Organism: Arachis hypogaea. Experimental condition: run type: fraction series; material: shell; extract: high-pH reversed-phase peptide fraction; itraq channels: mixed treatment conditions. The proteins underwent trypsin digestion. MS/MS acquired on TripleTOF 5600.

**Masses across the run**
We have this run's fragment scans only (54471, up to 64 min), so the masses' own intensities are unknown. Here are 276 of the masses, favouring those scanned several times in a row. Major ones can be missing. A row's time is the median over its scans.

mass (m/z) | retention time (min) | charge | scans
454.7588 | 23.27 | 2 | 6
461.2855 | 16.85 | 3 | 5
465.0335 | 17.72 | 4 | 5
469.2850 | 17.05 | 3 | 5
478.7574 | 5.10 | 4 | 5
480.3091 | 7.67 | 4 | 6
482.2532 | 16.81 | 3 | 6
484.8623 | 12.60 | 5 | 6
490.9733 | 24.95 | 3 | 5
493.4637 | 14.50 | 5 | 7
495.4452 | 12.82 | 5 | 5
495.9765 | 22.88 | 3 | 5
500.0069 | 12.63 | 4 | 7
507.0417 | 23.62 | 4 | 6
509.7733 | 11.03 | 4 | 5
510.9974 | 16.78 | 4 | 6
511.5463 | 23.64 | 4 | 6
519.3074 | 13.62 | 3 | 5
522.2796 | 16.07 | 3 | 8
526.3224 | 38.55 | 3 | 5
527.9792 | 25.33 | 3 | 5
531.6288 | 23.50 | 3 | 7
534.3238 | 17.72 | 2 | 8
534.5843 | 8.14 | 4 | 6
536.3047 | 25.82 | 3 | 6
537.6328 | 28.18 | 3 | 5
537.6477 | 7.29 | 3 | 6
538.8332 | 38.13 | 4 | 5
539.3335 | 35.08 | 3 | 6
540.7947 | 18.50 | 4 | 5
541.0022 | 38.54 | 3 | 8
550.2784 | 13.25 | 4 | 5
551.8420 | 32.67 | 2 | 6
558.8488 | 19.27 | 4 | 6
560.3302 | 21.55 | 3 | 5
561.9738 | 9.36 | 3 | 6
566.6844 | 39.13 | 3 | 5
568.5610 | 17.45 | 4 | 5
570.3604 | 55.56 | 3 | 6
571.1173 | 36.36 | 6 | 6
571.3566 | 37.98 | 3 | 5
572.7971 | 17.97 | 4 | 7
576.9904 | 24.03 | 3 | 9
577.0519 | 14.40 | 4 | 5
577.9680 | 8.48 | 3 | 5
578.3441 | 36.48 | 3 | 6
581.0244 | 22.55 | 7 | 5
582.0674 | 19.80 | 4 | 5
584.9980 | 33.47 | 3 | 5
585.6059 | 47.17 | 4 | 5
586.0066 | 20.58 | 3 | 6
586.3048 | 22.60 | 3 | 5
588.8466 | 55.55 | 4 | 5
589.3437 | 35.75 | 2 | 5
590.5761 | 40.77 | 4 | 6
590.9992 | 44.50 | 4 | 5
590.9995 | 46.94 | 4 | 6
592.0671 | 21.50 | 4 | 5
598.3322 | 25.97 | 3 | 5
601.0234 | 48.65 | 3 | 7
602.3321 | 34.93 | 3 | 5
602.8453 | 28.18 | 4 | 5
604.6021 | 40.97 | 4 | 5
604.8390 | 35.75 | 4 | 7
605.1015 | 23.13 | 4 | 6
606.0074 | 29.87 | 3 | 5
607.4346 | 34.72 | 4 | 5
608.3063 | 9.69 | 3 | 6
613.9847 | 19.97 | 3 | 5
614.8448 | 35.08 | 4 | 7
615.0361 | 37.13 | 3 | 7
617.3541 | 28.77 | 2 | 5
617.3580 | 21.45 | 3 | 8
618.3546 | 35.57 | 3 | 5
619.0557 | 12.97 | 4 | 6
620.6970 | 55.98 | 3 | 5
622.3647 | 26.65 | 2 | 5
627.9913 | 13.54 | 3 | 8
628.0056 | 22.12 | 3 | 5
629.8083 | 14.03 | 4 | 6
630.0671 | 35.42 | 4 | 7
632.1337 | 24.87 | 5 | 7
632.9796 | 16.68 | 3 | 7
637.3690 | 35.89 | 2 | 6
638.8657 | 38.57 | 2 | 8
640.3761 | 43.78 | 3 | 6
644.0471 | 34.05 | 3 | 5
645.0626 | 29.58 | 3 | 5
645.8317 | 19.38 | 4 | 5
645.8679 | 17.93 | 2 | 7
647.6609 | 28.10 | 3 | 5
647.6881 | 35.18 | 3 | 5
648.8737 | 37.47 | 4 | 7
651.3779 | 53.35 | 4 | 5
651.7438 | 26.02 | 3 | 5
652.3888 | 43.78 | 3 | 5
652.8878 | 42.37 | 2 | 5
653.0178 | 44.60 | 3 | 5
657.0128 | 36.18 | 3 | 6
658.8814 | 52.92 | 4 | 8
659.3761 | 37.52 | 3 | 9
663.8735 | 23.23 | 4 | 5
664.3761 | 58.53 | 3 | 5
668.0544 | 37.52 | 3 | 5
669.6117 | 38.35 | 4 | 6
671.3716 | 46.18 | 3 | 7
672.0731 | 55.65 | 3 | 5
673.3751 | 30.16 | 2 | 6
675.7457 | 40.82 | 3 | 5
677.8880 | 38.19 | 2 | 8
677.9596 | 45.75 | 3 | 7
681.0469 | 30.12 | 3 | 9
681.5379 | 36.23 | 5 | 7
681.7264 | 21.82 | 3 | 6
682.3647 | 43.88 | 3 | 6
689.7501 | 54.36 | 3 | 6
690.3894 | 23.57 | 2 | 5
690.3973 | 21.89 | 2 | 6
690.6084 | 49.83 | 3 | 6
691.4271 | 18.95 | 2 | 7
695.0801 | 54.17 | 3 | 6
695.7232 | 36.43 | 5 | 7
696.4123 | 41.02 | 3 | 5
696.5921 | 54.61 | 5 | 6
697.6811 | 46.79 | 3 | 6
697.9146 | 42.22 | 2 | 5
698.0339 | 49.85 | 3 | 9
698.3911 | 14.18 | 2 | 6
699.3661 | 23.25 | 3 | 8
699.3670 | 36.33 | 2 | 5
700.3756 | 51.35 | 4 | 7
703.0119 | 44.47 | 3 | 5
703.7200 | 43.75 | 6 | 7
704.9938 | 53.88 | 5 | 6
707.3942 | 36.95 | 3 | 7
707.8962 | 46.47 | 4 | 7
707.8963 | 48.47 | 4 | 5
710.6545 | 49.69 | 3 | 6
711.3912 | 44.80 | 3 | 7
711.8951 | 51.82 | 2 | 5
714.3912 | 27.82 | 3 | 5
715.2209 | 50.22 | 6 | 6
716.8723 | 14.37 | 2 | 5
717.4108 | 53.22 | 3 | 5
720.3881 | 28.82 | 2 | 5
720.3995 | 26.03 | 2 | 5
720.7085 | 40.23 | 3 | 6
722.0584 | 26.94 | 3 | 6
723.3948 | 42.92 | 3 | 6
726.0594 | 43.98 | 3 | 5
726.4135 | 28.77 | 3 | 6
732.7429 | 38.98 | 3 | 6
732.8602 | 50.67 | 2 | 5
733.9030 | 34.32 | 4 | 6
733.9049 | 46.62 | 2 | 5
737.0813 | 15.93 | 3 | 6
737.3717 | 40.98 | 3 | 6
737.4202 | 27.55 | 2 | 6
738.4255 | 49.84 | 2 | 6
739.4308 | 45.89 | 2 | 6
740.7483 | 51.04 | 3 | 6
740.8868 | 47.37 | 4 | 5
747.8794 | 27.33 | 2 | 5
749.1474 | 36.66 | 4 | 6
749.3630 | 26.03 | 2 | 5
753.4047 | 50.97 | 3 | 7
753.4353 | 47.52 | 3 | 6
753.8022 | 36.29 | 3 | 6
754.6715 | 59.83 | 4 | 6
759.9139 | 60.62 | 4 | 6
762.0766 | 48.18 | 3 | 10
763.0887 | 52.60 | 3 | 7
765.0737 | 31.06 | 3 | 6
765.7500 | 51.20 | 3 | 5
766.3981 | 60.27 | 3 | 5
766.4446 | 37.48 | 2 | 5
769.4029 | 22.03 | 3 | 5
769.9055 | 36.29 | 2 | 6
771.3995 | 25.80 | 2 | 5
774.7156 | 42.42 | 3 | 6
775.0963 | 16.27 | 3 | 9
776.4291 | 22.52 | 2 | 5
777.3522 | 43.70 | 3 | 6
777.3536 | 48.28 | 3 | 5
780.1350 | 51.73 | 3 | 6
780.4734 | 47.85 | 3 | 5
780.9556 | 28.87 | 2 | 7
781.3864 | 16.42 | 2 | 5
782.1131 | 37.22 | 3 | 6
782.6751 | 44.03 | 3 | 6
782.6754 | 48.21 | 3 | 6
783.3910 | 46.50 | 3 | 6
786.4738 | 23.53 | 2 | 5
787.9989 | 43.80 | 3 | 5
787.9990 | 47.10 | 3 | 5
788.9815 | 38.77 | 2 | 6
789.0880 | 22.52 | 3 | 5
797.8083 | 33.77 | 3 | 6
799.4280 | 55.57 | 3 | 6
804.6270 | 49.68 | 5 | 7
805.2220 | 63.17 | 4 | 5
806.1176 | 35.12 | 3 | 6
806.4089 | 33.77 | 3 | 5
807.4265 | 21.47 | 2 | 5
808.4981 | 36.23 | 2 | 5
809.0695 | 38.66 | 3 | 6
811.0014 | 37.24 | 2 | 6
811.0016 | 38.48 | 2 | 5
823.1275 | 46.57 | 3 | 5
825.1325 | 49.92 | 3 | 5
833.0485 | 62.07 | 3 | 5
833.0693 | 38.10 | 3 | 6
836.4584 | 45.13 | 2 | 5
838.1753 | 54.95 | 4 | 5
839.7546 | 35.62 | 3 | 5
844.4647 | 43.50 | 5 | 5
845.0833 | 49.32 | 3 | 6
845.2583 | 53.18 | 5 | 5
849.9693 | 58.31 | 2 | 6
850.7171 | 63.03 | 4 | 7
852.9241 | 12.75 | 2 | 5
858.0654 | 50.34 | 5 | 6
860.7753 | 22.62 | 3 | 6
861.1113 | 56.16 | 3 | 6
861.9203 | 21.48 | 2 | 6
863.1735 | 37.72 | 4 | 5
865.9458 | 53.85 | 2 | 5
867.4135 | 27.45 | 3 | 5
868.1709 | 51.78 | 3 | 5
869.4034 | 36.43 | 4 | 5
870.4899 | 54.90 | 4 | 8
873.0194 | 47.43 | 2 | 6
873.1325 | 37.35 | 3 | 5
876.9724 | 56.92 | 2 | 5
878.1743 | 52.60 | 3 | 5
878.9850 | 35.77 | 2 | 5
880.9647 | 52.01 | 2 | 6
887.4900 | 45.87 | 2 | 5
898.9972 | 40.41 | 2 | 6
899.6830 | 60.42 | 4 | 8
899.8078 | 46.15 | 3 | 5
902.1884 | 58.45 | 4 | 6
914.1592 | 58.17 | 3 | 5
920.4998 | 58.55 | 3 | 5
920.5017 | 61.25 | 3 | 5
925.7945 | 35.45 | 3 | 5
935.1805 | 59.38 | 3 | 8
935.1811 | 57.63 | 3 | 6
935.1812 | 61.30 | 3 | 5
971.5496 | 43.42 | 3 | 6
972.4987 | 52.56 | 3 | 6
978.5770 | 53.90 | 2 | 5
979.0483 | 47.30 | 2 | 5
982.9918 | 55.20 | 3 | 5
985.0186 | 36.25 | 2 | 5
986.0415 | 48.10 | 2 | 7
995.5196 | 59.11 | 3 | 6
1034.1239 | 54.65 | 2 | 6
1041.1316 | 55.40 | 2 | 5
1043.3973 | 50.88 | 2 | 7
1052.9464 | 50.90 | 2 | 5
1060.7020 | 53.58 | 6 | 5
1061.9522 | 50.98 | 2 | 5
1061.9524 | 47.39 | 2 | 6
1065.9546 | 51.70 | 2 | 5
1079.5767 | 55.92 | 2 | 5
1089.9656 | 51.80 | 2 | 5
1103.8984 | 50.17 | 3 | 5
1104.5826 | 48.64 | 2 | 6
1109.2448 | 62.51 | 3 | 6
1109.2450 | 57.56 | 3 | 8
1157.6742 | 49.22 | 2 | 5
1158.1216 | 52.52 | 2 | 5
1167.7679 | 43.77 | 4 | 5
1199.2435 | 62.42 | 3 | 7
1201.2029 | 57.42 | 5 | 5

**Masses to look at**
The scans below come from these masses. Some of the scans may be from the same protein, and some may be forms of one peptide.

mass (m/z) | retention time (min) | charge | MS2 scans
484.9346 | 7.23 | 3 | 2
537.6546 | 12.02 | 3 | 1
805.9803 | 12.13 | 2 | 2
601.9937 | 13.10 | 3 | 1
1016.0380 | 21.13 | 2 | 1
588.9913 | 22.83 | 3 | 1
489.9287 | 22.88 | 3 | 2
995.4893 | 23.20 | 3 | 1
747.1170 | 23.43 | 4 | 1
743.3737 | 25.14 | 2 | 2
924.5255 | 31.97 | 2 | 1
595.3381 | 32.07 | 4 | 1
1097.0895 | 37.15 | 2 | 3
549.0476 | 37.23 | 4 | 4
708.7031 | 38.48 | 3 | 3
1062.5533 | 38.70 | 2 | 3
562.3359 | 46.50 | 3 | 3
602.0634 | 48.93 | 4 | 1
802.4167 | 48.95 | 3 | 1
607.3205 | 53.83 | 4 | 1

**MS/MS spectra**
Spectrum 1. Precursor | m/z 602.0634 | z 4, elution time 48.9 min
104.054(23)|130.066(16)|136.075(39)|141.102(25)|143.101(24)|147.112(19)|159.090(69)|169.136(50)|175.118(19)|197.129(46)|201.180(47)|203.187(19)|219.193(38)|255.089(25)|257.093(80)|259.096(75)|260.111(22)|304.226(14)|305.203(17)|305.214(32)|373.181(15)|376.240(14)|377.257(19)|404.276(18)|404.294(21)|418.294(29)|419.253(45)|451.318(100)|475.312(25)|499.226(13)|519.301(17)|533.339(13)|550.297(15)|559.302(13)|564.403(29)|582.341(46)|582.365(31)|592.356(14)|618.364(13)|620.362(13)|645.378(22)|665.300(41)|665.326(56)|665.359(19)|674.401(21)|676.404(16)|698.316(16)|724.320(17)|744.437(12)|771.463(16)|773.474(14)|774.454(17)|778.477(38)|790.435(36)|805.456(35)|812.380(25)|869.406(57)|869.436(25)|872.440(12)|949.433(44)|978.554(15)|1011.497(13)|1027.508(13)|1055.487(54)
Fragment matches: imm M 104.054, imm W 159.090, b1 419.253, y1 451.318, b2 550.297, y2 582.365, b3 665.326, y4 778.477, b4 812.380, b5 869.406, y6 978.554, b6 1055.487
Top hit: (+304.21)-NMDFGWMQIAEPVMK(+304.21)
ID confidence: 99%

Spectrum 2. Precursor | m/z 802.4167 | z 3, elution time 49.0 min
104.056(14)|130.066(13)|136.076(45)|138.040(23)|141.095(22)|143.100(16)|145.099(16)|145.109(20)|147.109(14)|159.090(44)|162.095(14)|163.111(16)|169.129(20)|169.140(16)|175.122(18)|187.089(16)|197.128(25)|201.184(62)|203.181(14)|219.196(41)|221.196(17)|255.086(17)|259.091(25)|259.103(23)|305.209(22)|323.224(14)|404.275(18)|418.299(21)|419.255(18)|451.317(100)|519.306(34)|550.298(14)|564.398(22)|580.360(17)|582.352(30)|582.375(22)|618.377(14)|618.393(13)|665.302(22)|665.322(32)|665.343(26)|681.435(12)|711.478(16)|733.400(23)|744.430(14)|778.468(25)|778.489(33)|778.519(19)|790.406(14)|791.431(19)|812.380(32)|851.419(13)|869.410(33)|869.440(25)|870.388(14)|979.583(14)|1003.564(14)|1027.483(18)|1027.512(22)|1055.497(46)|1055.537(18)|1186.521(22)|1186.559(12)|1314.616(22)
The same neutral mass as scan 1, at another charge and at about the same time. Recurring here: that scan's b2, b3, b4, b5, b6, y1, y2 and y4.
Fragment matches: imm W 159.090, b1 419.255, y1 451.317, b2 550.298, y2 582.352, b3 665.322, y3 681.435, y4 778.489, b4 812.380, b5 869.410, b6 1055.497, b7 1186.521, b8 1314.616
Top hit: (+304.21)-NMDFGWMQIAEPVMK(+304.21)
ID confidence: 99%

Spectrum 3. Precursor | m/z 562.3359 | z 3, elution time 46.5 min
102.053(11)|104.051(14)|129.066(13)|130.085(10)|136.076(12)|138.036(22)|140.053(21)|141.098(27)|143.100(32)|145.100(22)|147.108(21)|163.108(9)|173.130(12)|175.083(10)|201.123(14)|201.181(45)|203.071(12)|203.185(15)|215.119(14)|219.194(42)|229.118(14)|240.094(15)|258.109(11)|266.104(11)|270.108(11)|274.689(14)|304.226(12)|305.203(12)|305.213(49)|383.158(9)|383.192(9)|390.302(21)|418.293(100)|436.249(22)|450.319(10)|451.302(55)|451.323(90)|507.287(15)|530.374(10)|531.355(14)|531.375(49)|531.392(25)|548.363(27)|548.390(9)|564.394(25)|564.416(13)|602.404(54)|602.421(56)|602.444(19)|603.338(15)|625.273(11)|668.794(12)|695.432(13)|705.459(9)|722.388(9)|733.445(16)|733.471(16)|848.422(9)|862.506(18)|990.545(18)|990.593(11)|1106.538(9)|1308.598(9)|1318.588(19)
Fragment matches: imm E 102.053, imm M 104.051, a1 390.302, b1 418.293, y1 451.323, b2 531.375, y2 564.394, b3 602.421, y3 695.432, a4 705.459, b4 733.471, b5 862.506, b6 990.545
Top hit: (+304.21)-ILAMEQMLK(+304.21)
ID confidence: 99%

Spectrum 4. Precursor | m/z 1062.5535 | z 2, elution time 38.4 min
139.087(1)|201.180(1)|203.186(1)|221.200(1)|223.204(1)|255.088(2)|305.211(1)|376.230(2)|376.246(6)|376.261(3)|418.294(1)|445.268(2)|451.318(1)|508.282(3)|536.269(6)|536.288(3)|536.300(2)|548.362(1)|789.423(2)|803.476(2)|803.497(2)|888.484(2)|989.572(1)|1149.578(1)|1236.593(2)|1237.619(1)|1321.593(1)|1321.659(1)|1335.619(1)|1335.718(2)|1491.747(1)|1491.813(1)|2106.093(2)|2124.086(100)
Fragment matches: whole tag 305.211, b1 376.246, a2 508.282, b2 536.288, b5 789.423, y7 803.476, b6 888.484, y10 1149.578, y11 1236.593, b10 1321.593, y14 1491.747, precursor 2124.086
Top hit: (+304.21)-AC(+57.02)PGVVSC(+57.02)ADIIIMASR
ID confidence: 90%

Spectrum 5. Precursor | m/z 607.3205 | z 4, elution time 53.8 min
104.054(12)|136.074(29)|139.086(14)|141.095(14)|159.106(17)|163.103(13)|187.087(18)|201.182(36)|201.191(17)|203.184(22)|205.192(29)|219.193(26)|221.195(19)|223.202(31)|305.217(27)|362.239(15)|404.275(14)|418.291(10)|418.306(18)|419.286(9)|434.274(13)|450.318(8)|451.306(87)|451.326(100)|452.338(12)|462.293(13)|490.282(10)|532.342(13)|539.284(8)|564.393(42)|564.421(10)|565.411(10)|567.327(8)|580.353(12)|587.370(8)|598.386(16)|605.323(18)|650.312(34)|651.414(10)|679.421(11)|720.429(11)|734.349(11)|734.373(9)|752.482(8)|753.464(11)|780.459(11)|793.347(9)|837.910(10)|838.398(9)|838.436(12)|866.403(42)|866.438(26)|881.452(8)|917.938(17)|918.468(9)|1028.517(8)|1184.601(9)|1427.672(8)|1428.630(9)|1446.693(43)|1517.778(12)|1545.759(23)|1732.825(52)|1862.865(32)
Fragment matches: imm M 104.054, b1 362.239, y1 451.326, a2 462.293, y2 564.393, b3 605.323, b8^2+ 650.312, b4 734.373, b11^2+ 837.910, y11-17^2+ 838.436, b12^2+ 866.403, b6 1028.517, b7 1184.601, b9 1446.693, a10 1517.778, b10 1545.759, b13 1862.865
Top hit: (+304.21)-GQDEFFRDFVEGMLK(+304.21)
ID confidence: 99%

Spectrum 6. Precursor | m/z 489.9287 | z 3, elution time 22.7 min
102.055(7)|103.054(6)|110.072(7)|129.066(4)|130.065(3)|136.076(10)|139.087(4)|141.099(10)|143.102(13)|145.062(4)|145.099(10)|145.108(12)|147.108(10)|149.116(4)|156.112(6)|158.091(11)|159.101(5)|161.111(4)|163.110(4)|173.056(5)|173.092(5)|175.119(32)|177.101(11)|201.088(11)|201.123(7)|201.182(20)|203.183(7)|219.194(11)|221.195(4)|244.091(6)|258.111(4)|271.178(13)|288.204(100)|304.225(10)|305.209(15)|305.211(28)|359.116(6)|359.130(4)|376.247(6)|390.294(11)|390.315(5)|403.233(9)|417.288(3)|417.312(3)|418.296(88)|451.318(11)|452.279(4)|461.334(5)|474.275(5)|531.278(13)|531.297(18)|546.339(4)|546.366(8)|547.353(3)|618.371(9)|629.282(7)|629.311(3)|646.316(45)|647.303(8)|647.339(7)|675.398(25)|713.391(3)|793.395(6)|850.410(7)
Fragment matches: imm E 102.055, internal-GA 129.066, internal-N(+0.98)G-28 145.062, y1-17 158.091, internal-N(+0.98)G 173.056, internal-AE-28 173.092, y1 175.119, internal-AE 201.088, internal-AEG 258.111, y2-17 271.178, y2 288.204, whole tag 305.211, a1 390.294, y3 403.233, b1 418.296, a2 461.334, y4 474.275, y5 531.297, b3 618.371, y6-17 629.282, y6 646.316, b4 675.398, y7 793.395, y8 850.410
Top hit: (+304.21)-LAEGFN(+0.98)GADLR
ID confidence: 99%

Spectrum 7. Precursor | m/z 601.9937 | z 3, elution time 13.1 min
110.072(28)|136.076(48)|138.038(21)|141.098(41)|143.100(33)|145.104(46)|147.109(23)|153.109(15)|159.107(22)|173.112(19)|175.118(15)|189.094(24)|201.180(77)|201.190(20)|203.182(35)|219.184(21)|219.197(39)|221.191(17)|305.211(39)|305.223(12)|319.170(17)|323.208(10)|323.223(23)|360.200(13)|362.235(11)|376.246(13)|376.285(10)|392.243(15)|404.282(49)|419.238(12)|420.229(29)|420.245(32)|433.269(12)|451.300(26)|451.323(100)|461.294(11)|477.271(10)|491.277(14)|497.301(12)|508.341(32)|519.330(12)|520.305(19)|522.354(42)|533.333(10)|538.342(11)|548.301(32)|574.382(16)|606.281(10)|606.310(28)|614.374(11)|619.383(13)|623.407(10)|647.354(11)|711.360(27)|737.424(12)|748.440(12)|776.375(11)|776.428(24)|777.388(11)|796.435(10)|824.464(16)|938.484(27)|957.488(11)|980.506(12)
Fragment matches: a1 392.243, b1 420.245, y1 451.323, b2 491.277, y2 522.354, b3 606.310, b5 776.428, y5 824.464, b7 980.506
Top hit: (+304.21)-DADLGFGSSQAK(+304.21)
ID confidence: 99%

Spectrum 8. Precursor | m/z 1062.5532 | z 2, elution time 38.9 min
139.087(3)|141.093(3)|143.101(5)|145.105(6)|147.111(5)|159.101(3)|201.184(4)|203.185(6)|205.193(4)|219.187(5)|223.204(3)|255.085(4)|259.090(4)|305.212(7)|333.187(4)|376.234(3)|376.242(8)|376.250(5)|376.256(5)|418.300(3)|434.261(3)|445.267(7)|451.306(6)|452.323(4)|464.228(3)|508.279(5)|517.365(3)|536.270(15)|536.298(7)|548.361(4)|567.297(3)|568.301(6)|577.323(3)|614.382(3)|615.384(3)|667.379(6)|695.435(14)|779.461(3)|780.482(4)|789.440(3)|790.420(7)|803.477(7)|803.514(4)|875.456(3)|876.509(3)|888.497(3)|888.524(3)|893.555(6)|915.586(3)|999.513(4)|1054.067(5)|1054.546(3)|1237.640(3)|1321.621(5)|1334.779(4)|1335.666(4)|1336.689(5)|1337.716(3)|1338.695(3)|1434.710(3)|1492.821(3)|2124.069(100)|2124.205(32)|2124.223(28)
The same precursor as scan 4 and at about the same time. Recurring here: scan 4's b1, b6, b10 and y7.
Fragment matches: whole tag 305.212, y3 333.187, b1 376.250, y4 464.228, a2 508.279, b2 536.270, y5 577.323, y7 803.477, b6 888.497, b10 1321.621, y12 1335.666, b11 1434.710
Top hit: (+304.21)-AC(+57.02)PGVVSC(+57.02)ADIIIMASR
ID confidence: 90%

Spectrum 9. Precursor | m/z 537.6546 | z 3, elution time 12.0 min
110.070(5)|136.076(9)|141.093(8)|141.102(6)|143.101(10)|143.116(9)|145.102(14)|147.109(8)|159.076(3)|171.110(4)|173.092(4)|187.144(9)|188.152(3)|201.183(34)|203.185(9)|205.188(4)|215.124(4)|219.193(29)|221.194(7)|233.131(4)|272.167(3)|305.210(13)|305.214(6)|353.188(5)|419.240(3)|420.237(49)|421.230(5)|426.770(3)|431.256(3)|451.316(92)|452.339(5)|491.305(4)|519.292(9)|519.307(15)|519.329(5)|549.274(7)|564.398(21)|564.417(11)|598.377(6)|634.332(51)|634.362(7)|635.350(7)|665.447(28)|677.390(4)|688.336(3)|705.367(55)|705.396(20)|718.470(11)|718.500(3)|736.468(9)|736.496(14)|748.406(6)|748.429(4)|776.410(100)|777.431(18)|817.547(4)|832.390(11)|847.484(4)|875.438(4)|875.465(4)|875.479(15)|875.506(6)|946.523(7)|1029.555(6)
Fragment matches: internal-AT 173.092, whole tag 305.210, b1 420.237, y1 451.316, a2 491.305, b2 519.307, y2 564.398, b3 634.332, y3 665.447, b4-17 688.336, b4 705.367, y4-18 718.470, y4 736.496, a5 748.406, b5 776.410, y5-18 817.547, a6 847.484, b6 875.479, b7 946.523, b8-18 1029.555
Top hit: (+304.21)-DVN(+0.98)AAVATIK(+304.21)
ID confidence: 99%

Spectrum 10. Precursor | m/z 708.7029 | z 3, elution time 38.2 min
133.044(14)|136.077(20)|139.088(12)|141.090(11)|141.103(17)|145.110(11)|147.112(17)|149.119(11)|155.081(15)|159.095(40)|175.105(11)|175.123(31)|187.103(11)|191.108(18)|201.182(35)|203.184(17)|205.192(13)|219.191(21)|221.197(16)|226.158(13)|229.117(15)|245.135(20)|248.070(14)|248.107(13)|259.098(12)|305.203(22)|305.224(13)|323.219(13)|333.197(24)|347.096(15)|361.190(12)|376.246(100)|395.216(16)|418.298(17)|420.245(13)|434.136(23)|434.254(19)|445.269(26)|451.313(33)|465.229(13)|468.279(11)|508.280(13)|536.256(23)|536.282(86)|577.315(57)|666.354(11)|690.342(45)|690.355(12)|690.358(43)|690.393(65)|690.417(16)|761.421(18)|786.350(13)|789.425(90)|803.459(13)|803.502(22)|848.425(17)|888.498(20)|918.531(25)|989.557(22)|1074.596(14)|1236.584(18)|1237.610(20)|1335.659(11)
Same neutral mass as scan 8, in a different charge state. The peaks in common include scan 8's b1, b2, b6, y5 and y12.
Fragment matches: imm C(cam) 133.044, b1 376.246, internal-SC(+57.02)AD 434.136, a2 508.280, b2 536.282, y5 577.315, b4 690.355, y6 690.393, b5 789.425, b6 888.498, y9 989.557, y11 1236.584, y12 1335.659
Top hit: (+304.21)-AC(+57.02)PGVVSC(+57.02)ADIIIMASR
ID confidence: 99%

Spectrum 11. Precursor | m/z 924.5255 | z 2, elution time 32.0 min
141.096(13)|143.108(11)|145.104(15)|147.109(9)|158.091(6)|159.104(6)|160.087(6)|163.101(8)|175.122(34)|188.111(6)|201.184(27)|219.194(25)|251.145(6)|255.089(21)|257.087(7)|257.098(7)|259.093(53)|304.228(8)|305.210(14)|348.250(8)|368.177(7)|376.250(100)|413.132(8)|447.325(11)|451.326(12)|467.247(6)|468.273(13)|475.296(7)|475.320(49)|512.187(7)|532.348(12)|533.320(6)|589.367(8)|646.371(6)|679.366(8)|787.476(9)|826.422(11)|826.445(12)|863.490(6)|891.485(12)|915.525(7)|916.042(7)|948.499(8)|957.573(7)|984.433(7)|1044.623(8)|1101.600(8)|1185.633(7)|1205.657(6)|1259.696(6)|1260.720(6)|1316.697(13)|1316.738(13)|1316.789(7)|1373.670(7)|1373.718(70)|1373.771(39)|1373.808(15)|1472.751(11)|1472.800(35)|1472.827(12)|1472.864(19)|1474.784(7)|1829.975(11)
Fragment matches: y1-17 158.091, y1 175.122, a1 348.250, b1 376.250, a2 447.325, b2 475.320, b3 532.348, b4 589.367, b5 646.371, y7 787.476, a8 863.490, b8 891.485, precursor-18^2+ 915.525, b9 948.499, y9 957.573, y10 1044.623, y12-17 1185.633, b12 1205.657, y13 1259.696, y14 1316.697, y15 1373.718, y16 1472.800
Top hit: (+304.21)-AVGGGTGSGLGSLLLER
ID confidence: 99%

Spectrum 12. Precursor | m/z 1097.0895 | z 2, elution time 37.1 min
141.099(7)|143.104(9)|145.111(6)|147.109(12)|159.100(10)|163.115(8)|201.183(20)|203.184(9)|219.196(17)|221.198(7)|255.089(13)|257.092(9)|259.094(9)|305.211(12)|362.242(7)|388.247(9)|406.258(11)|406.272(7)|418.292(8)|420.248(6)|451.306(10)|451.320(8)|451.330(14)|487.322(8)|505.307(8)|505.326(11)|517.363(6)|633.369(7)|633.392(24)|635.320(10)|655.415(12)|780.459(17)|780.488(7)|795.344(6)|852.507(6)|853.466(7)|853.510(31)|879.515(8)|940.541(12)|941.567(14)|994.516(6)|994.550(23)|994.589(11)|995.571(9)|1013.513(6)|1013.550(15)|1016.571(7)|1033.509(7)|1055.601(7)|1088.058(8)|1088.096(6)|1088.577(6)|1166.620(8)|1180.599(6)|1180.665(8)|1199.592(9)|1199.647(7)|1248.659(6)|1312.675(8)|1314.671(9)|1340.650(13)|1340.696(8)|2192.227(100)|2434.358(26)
Fragment matches: b1 406.258, y1 451.320, b2-18 487.322, b2 505.326, b3 633.392, y3 655.415, b4 780.459, y5 853.510, b5 879.515, b6 994.550, y6 1013.550, precursor-18^2+ 1088.096, precursor-17^2+ 1088.577, a8 1312.675, y8 1314.671, b8 1340.650
Top hit: (+304.21)-TVQFVDWC(+57.02)PTGFK(+304.21)
ID confidence: 99%

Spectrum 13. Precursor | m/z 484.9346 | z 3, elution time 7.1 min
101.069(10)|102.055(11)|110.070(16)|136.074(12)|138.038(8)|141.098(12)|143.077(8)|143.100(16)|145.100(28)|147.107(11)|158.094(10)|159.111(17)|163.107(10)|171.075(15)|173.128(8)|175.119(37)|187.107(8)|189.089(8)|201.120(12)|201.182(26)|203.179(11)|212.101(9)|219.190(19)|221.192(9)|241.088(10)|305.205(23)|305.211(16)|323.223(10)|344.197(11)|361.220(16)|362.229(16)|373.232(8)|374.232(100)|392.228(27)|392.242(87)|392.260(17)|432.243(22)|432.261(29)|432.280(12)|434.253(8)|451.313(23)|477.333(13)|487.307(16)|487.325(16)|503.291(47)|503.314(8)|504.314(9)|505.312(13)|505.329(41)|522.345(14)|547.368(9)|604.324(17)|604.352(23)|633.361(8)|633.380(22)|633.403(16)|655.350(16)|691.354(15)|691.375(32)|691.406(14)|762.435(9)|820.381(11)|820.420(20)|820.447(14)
Fragment matches: imm E 102.055, y1-17 158.094, y1 175.119, whole tag 305.211, y3-17 344.197, y3 361.220, b1 392.242, y4 432.261, a2 477.333, b2-18 487.325, y5 503.291, b2 505.329, y6 604.352, b3 633.380, y7 691.375, b4 762.435, y8 820.420
Top hit: (+304.21)-SIQESTAASVR
ID confidence: 99%

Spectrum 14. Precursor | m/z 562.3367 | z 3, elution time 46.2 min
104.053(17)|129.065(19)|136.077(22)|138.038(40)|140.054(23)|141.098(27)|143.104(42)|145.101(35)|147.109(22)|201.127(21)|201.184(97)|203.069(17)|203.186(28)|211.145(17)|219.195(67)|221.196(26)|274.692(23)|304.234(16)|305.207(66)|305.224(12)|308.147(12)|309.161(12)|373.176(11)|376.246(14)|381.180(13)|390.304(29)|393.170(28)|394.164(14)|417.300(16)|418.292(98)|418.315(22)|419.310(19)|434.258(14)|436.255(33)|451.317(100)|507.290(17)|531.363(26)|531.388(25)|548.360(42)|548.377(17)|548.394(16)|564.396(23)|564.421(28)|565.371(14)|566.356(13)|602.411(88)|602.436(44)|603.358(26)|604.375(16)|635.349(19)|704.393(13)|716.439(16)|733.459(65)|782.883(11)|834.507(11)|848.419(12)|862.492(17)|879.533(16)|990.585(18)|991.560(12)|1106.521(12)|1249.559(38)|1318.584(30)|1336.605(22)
Same precursor as scan 3 and at about the same time. Shared peaks include scan 3's b1, b3, b5, y1 and y2.
Fragment matches: imm M 104.053, whole tag 305.207, b1 418.292, y1 451.317, y2 564.396, b3 602.411, b5 862.492
Top hit: (+304.21)-ILAMEQMLK(+304.21)
ID confidence: 99%

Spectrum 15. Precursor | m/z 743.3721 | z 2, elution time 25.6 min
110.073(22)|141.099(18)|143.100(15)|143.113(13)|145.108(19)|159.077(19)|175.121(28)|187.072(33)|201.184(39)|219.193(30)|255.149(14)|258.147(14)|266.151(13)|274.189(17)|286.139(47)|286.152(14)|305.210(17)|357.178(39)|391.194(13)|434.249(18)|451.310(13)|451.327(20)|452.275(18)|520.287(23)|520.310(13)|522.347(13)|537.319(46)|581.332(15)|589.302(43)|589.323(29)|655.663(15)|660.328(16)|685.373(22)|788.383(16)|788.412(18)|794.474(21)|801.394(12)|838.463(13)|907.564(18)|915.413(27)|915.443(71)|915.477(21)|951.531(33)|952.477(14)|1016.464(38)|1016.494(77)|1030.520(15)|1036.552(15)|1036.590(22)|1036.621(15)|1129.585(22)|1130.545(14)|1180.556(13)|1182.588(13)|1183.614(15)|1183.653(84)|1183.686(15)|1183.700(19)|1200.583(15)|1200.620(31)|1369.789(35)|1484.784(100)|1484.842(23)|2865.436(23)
Fragment matches: a2 159.077, y1 175.121, b2 187.072, a3 258.147, y2 274.189, b3 286.139, b4 357.178, y4 589.302, y6 801.394, y8 915.443, y9 1016.494, y10 1129.585, y11-18 1182.588, y11 1200.583
Top hit: DAVALTGGPDWEVR
ID confidence: 99%

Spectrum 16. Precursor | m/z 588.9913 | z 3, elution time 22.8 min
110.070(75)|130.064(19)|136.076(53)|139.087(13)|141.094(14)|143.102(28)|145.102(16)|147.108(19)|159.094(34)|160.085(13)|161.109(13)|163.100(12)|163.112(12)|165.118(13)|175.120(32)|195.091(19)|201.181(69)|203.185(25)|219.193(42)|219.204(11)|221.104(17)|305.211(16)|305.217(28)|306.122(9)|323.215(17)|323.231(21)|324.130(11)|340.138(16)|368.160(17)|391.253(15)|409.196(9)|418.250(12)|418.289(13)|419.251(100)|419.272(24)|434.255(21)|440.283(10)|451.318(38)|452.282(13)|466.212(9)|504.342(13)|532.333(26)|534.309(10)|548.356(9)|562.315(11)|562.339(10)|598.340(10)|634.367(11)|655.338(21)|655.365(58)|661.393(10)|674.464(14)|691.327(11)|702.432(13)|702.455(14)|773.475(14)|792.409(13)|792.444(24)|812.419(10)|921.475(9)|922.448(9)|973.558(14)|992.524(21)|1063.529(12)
Fragment matches: imm H 110.070, imm Y 136.076, y1 175.120, whole tag 305.211, internal-EHG 324.130, internal-GYF 368.160, y3-17 418.250, b1 419.251, a2 504.342, b2 532.333, y4 598.340, y5 655.365, b4 702.455, b5 773.475, y6 792.409, y7 921.475, b7 973.558, y9 1063.529
Top hit: (+304.21)-NLGIAAEHGYFLR
ID confidence: 95%

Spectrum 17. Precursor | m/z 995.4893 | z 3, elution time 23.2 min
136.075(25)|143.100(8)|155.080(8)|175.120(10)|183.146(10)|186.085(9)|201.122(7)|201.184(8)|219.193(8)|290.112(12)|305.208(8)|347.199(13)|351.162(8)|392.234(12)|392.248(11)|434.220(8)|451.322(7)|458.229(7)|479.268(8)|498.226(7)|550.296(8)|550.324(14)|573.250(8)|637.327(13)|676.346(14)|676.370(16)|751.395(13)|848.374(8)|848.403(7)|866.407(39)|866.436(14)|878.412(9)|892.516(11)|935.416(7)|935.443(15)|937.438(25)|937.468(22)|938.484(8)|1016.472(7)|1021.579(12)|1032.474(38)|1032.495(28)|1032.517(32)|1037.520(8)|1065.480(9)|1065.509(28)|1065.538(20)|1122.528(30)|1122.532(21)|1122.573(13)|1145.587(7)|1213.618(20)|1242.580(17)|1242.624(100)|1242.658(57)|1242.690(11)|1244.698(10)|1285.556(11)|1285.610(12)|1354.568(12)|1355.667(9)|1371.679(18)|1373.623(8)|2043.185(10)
Fragment matches: imm Y 136.075, internal-PG 155.080, y1 175.120, internal-SL 201.122, y3 347.199, b1 392.248, y4-18 458.229, b2 479.268, b3 550.324, y6 676.370, b5 751.395, b6-18 848.403, b6 866.407, y8 878.412, y9 935.443, b7 937.438, y10 1032.495, a8 1037.520, b8 1065.509, b9 1122.532, y11 1145.587, y12 1242.624, b10 1285.610, y13 1371.679
Top hit: (+304.21)-SSASNDAQGYSLGAEPLPGSDSIEATR
ID confidence: 99%

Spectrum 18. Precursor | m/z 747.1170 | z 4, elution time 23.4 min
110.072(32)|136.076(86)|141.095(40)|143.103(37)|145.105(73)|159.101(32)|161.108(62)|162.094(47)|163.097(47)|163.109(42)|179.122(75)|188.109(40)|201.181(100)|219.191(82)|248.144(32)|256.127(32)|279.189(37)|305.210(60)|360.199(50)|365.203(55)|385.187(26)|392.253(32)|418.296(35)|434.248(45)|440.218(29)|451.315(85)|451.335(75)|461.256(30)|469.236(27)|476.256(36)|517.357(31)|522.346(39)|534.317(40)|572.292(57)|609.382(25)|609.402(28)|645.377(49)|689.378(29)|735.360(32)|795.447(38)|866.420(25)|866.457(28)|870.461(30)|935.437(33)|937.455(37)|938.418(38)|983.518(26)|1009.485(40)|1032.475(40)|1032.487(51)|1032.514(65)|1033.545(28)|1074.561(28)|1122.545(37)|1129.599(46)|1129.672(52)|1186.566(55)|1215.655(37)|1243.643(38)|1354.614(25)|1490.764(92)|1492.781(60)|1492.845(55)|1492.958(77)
Fragment matches: imm Y 136.076, b6 866.420, y9 935.437, b7 937.455, y10 1032.487, b9 1122.545, b11-18 1354.614
Top hit: (+304.21)-SSASNDAQGYSLGAEPLPGSDSIEATR picked at isotope +1
ID confidence: 60%
Could also be: something unlisted, probability 40%

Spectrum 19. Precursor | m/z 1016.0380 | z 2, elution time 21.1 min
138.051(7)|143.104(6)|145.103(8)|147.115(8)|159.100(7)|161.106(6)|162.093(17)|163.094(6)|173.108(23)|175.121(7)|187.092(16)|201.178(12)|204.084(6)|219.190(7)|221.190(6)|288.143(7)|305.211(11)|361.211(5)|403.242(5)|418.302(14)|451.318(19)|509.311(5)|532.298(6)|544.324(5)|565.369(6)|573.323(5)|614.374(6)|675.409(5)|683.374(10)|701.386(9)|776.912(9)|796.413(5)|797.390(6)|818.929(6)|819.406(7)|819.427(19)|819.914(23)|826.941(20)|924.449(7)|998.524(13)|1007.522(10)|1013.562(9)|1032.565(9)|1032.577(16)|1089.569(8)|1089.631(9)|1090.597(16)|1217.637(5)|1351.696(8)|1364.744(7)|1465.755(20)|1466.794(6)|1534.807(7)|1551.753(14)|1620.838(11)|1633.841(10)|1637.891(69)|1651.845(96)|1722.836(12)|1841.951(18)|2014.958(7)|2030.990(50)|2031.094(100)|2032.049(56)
Fragment matches: whole tag 305.211, b1 418.302, y1 451.318, b2 565.369, y2 614.374, b5 924.449, precursor-17^2+ 1007.522, y6-17 1090.597, y8 1351.696
Top hit: (+304.21)-LFDEDIDQHYK(+304.21)
ID confidence: 65%
Could also be: something unlisted, probability 35%

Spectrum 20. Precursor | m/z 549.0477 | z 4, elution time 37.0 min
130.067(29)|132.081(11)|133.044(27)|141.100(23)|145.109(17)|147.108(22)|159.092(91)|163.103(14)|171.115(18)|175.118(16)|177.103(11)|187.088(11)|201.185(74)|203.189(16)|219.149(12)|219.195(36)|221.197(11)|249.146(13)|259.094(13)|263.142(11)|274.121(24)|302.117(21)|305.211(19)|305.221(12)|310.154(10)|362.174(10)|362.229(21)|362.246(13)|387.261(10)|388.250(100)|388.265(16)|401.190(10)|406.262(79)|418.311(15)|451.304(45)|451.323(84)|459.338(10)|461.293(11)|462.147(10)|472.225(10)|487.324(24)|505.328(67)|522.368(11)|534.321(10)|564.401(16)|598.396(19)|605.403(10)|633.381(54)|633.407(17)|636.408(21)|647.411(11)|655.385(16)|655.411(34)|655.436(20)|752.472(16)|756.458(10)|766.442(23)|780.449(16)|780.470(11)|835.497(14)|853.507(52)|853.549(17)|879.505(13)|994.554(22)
The same neutral mass as scan 12, in a different charge state and at about the same time. Recurring here: scan 12's b1, b2, b3, b4, b6, y1, y3 and y5.
Fragment matches: imm C(cam) 133.044, imm W 159.092, internal-FVD 362.174, b1 406.262, y1 451.323, internal-DWC(+57.02) 462.147, b2-18 487.324, b2 505.328, y2 598.396, a3 605.403, b3 633.381, y3 655.411, y4 756.458, b4 780.449, y5-18 835.497, y5 853.507, b6 994.554
Top hit: (+304.21)-TVQFVDWC(+57.02)PTGFK(+304.21)
ID confidence: 99%

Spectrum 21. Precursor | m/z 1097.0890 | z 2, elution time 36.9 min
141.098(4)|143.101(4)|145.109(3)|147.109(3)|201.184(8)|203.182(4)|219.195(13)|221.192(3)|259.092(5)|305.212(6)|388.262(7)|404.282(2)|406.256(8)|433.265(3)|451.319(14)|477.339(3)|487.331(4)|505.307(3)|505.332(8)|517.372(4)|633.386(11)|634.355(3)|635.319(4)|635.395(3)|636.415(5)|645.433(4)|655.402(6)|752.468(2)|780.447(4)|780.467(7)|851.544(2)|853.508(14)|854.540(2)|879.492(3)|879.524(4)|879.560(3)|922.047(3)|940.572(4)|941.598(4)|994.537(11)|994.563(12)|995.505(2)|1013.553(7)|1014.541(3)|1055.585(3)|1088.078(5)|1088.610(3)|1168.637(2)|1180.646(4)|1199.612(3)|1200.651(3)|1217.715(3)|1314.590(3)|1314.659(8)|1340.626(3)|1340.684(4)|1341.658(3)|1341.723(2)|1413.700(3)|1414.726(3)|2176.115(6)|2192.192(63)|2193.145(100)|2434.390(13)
Same precursor as scan 12 and at about the same time. The peaks in common include that scan's b4, b5, b6, y1, y3, y5, y6 and y8.
Fragment matches: whole tag 305.212, b1 406.256, y1 451.319, a2 477.339, b2 505.332, b3 633.386, y3 655.402, b4 780.447, y5 853.508, b5 879.524, b6 994.563, y6 1013.553, precursor-18^2+ 1088.078, b7 1180.646, y7 1199.612, y8 1314.659, b8 1340.684, y9 1413.700
Top hit: (+304.21)-TVQFVDWC(+57.02)PTGFK(+304.21)
ID confidence: 99%

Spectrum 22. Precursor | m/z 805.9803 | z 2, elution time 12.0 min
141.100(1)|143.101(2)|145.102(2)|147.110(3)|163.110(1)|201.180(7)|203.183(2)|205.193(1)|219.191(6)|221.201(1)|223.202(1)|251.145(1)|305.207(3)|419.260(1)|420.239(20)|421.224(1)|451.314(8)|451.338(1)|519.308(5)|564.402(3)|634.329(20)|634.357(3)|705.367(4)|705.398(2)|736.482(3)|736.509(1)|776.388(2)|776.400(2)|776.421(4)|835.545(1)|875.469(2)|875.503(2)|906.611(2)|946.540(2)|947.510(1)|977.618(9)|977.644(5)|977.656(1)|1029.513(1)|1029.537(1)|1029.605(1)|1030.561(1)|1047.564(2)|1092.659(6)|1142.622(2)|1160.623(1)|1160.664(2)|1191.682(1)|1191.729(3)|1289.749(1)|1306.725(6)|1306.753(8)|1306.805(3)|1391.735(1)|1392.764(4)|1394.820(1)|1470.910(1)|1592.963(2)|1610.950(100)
The same neutral mass as scan 9, in a different charge state and at about the same time. Shared peaks include scan 9's b2, b3, b4, b5, b6, y1, y2 and y4.
Fragment matches: b1 420.239, y1 451.314, b2 519.308, y2 564.402, b3 634.329, b4 705.367, y4 736.482, b5 776.400, y5 835.545, b6 875.469, y7 977.618, b8-18 1029.537, b8 1047.564, y8 1092.659, b9-18 1142.622, b9 1160.664, y9 1191.729, precursor 1610.950
Top hit: (+304.21)-DVN(+0.98)AAVATIK(+304.21)
ID confidence: 99%

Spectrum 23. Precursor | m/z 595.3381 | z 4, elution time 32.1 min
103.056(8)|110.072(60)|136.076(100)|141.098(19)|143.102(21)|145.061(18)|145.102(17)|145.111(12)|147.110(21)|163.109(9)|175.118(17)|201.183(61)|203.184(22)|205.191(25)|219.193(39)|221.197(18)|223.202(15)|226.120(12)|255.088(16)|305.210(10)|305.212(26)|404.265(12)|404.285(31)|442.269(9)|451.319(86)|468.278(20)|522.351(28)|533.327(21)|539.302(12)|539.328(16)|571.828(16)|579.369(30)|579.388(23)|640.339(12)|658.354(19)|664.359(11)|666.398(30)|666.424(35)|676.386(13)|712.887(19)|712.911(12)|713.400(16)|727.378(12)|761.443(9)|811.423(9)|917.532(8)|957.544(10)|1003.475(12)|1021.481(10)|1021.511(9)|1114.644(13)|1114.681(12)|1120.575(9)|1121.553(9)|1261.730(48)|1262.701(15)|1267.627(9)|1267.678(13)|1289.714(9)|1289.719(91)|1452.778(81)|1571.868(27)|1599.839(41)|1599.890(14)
Fragment matches: imm Y 136.076, internal-PGA 226.120, whole tag 305.212, b1 404.285, y1 451.319, y2 522.351, b2 533.327, b8^2+ 571.828, y3 579.369, y4 666.398, b4 761.443, b5 917.532, b9 1289.714, y9-18 1289.719, b10 1452.778, b11 1599.839, y12-18 1599.890
Top hit: (+304.21)-VELDRPGAFYFISGAK(+304.21)
ID confidence: 99%

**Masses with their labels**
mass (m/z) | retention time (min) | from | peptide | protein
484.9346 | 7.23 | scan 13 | (+304.21)-SIQESTAASVR | K Homology domain-containing protein (A0A445ENZ8)
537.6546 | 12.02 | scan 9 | (+304.21)-DVN(+0.98)AAVATIK(+304.21) | Tubulin alpha chain (A0A445BU13)
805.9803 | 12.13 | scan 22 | (+304.21)-DVN(+0.98)AAVATIK(+304.21) | Tubulin alpha chain (A0A445BU13)
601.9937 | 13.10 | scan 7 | (+304.21)-DADLGFGSSQAK(+304.21) | alpha,alpha-trehalose-phosphate synthase (UDP-forming) (A0A445DZI3)
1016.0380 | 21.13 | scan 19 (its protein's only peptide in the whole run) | (+304.21)-LFDEDIDQHYK(+304.21) (uncertain) | a variant or close relative of Bet v I/Major latex protein domain-containing protein (A0A445BZL2), if the peptide is right (rests on one peptide)
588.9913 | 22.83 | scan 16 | (+304.21)-NLGIAAEHGYFLR | alpha,alpha-trehalose-phosphate synthase (UDP-forming) (A0A445DZI3)
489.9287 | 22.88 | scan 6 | (+304.21)-LAEGFN(+0.98)GADLR | MHD domain-containing protein (A0A444YGE5)
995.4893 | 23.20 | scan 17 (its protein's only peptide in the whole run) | (+304.21)-SSASNDAQGYSLGAEPLPGSDSIEATR | Rhomboid-like protein (A0A444XTM6) (rests on one peptide)
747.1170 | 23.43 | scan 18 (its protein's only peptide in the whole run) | (+304.21)-SSASNDAQGYSLGAEPLPGSDSIEATR picked at isotope +1 (uncertain) | Rhomboid-like protein (A0A444XTM6), if the peptide is right (rests on one peptide)
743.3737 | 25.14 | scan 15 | DAVALTGGPDWEVR | Peroxidase (A0A445B449)
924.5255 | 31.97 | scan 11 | (+304.21)-AVGGGTGSGLGSLLLER | Tubulin alpha chain (A0A445BU13)
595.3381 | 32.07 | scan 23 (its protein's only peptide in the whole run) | (+304.21)-VELDRPGAFYFISGAK(+304.21) | Phytocyanin domain-containing protein (A0A444X5Z5) (rests on one peptide)
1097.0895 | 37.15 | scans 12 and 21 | (+304.21)-TVQFVDWC(+57.02)PTGFK(+304.21) | a variant or close relative of Tubulin alpha chain (A0A445BU13)
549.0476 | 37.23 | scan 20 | (+304.21)-TVQFVDWC(+57.02)PTGFK(+304.21) | a variant or close relative of Tubulin alpha chain (A0A445BU13)
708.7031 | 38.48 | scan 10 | (+304.21)-AC(+57.02)PGVVSC(+57.02)ADIIIMASR | Peroxidase (A0A445B449)
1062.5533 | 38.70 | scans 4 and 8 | (+304.21)-AC(+57.02)PGVVSC(+57.02)ADIIIMASR | Peroxidase (A0A445B449)
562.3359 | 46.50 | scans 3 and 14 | (+304.21)-ILAMEQMLK(+304.21) | alpha,alpha-trehalose-phosphate synthase (UDP-forming) (A0A445DZI3)
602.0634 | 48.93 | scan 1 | (+304.21)-NMDFGWMQIAEPVMK(+304.21) | alpha,alpha-trehalose-phosphate synthase (UDP-forming) (A0A445DZI3)
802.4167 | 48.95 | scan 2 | (+304.21)-NMDFGWMQIAEPVMK(+304.21) | alpha,alpha-trehalose-phosphate synthase (UDP-forming) (A0A445DZI3)
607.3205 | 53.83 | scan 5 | (+304.21)-GQDEFFRDFVEGMLK(+304.21) | Peroxidase (A0A445B449)

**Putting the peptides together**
- Scans 1, 2, 3, 7, 14 and 16: 4 peptides of alpha,alpha-trehalose-phosphate synthase (UDP-forming) (Ahy_A03g015044, A0A445DZI3). These scans cover residues 356-364, 652-664, 677-691 and 715-726 of its 865 residues.
- Scans 4, 5, 8, 10 and 15: 3 peptides of Peroxidase (Ahy_A10g047994, A0A445B449). These scans cover residues 115-145 and 289-303 of its 344 residues.
- Scans 9, 11, 12, 20, 21 and 22: 3 peptides of Tubulin alpha chain (Ahy_A07g033303, A0A445BU13) or of its close relatives.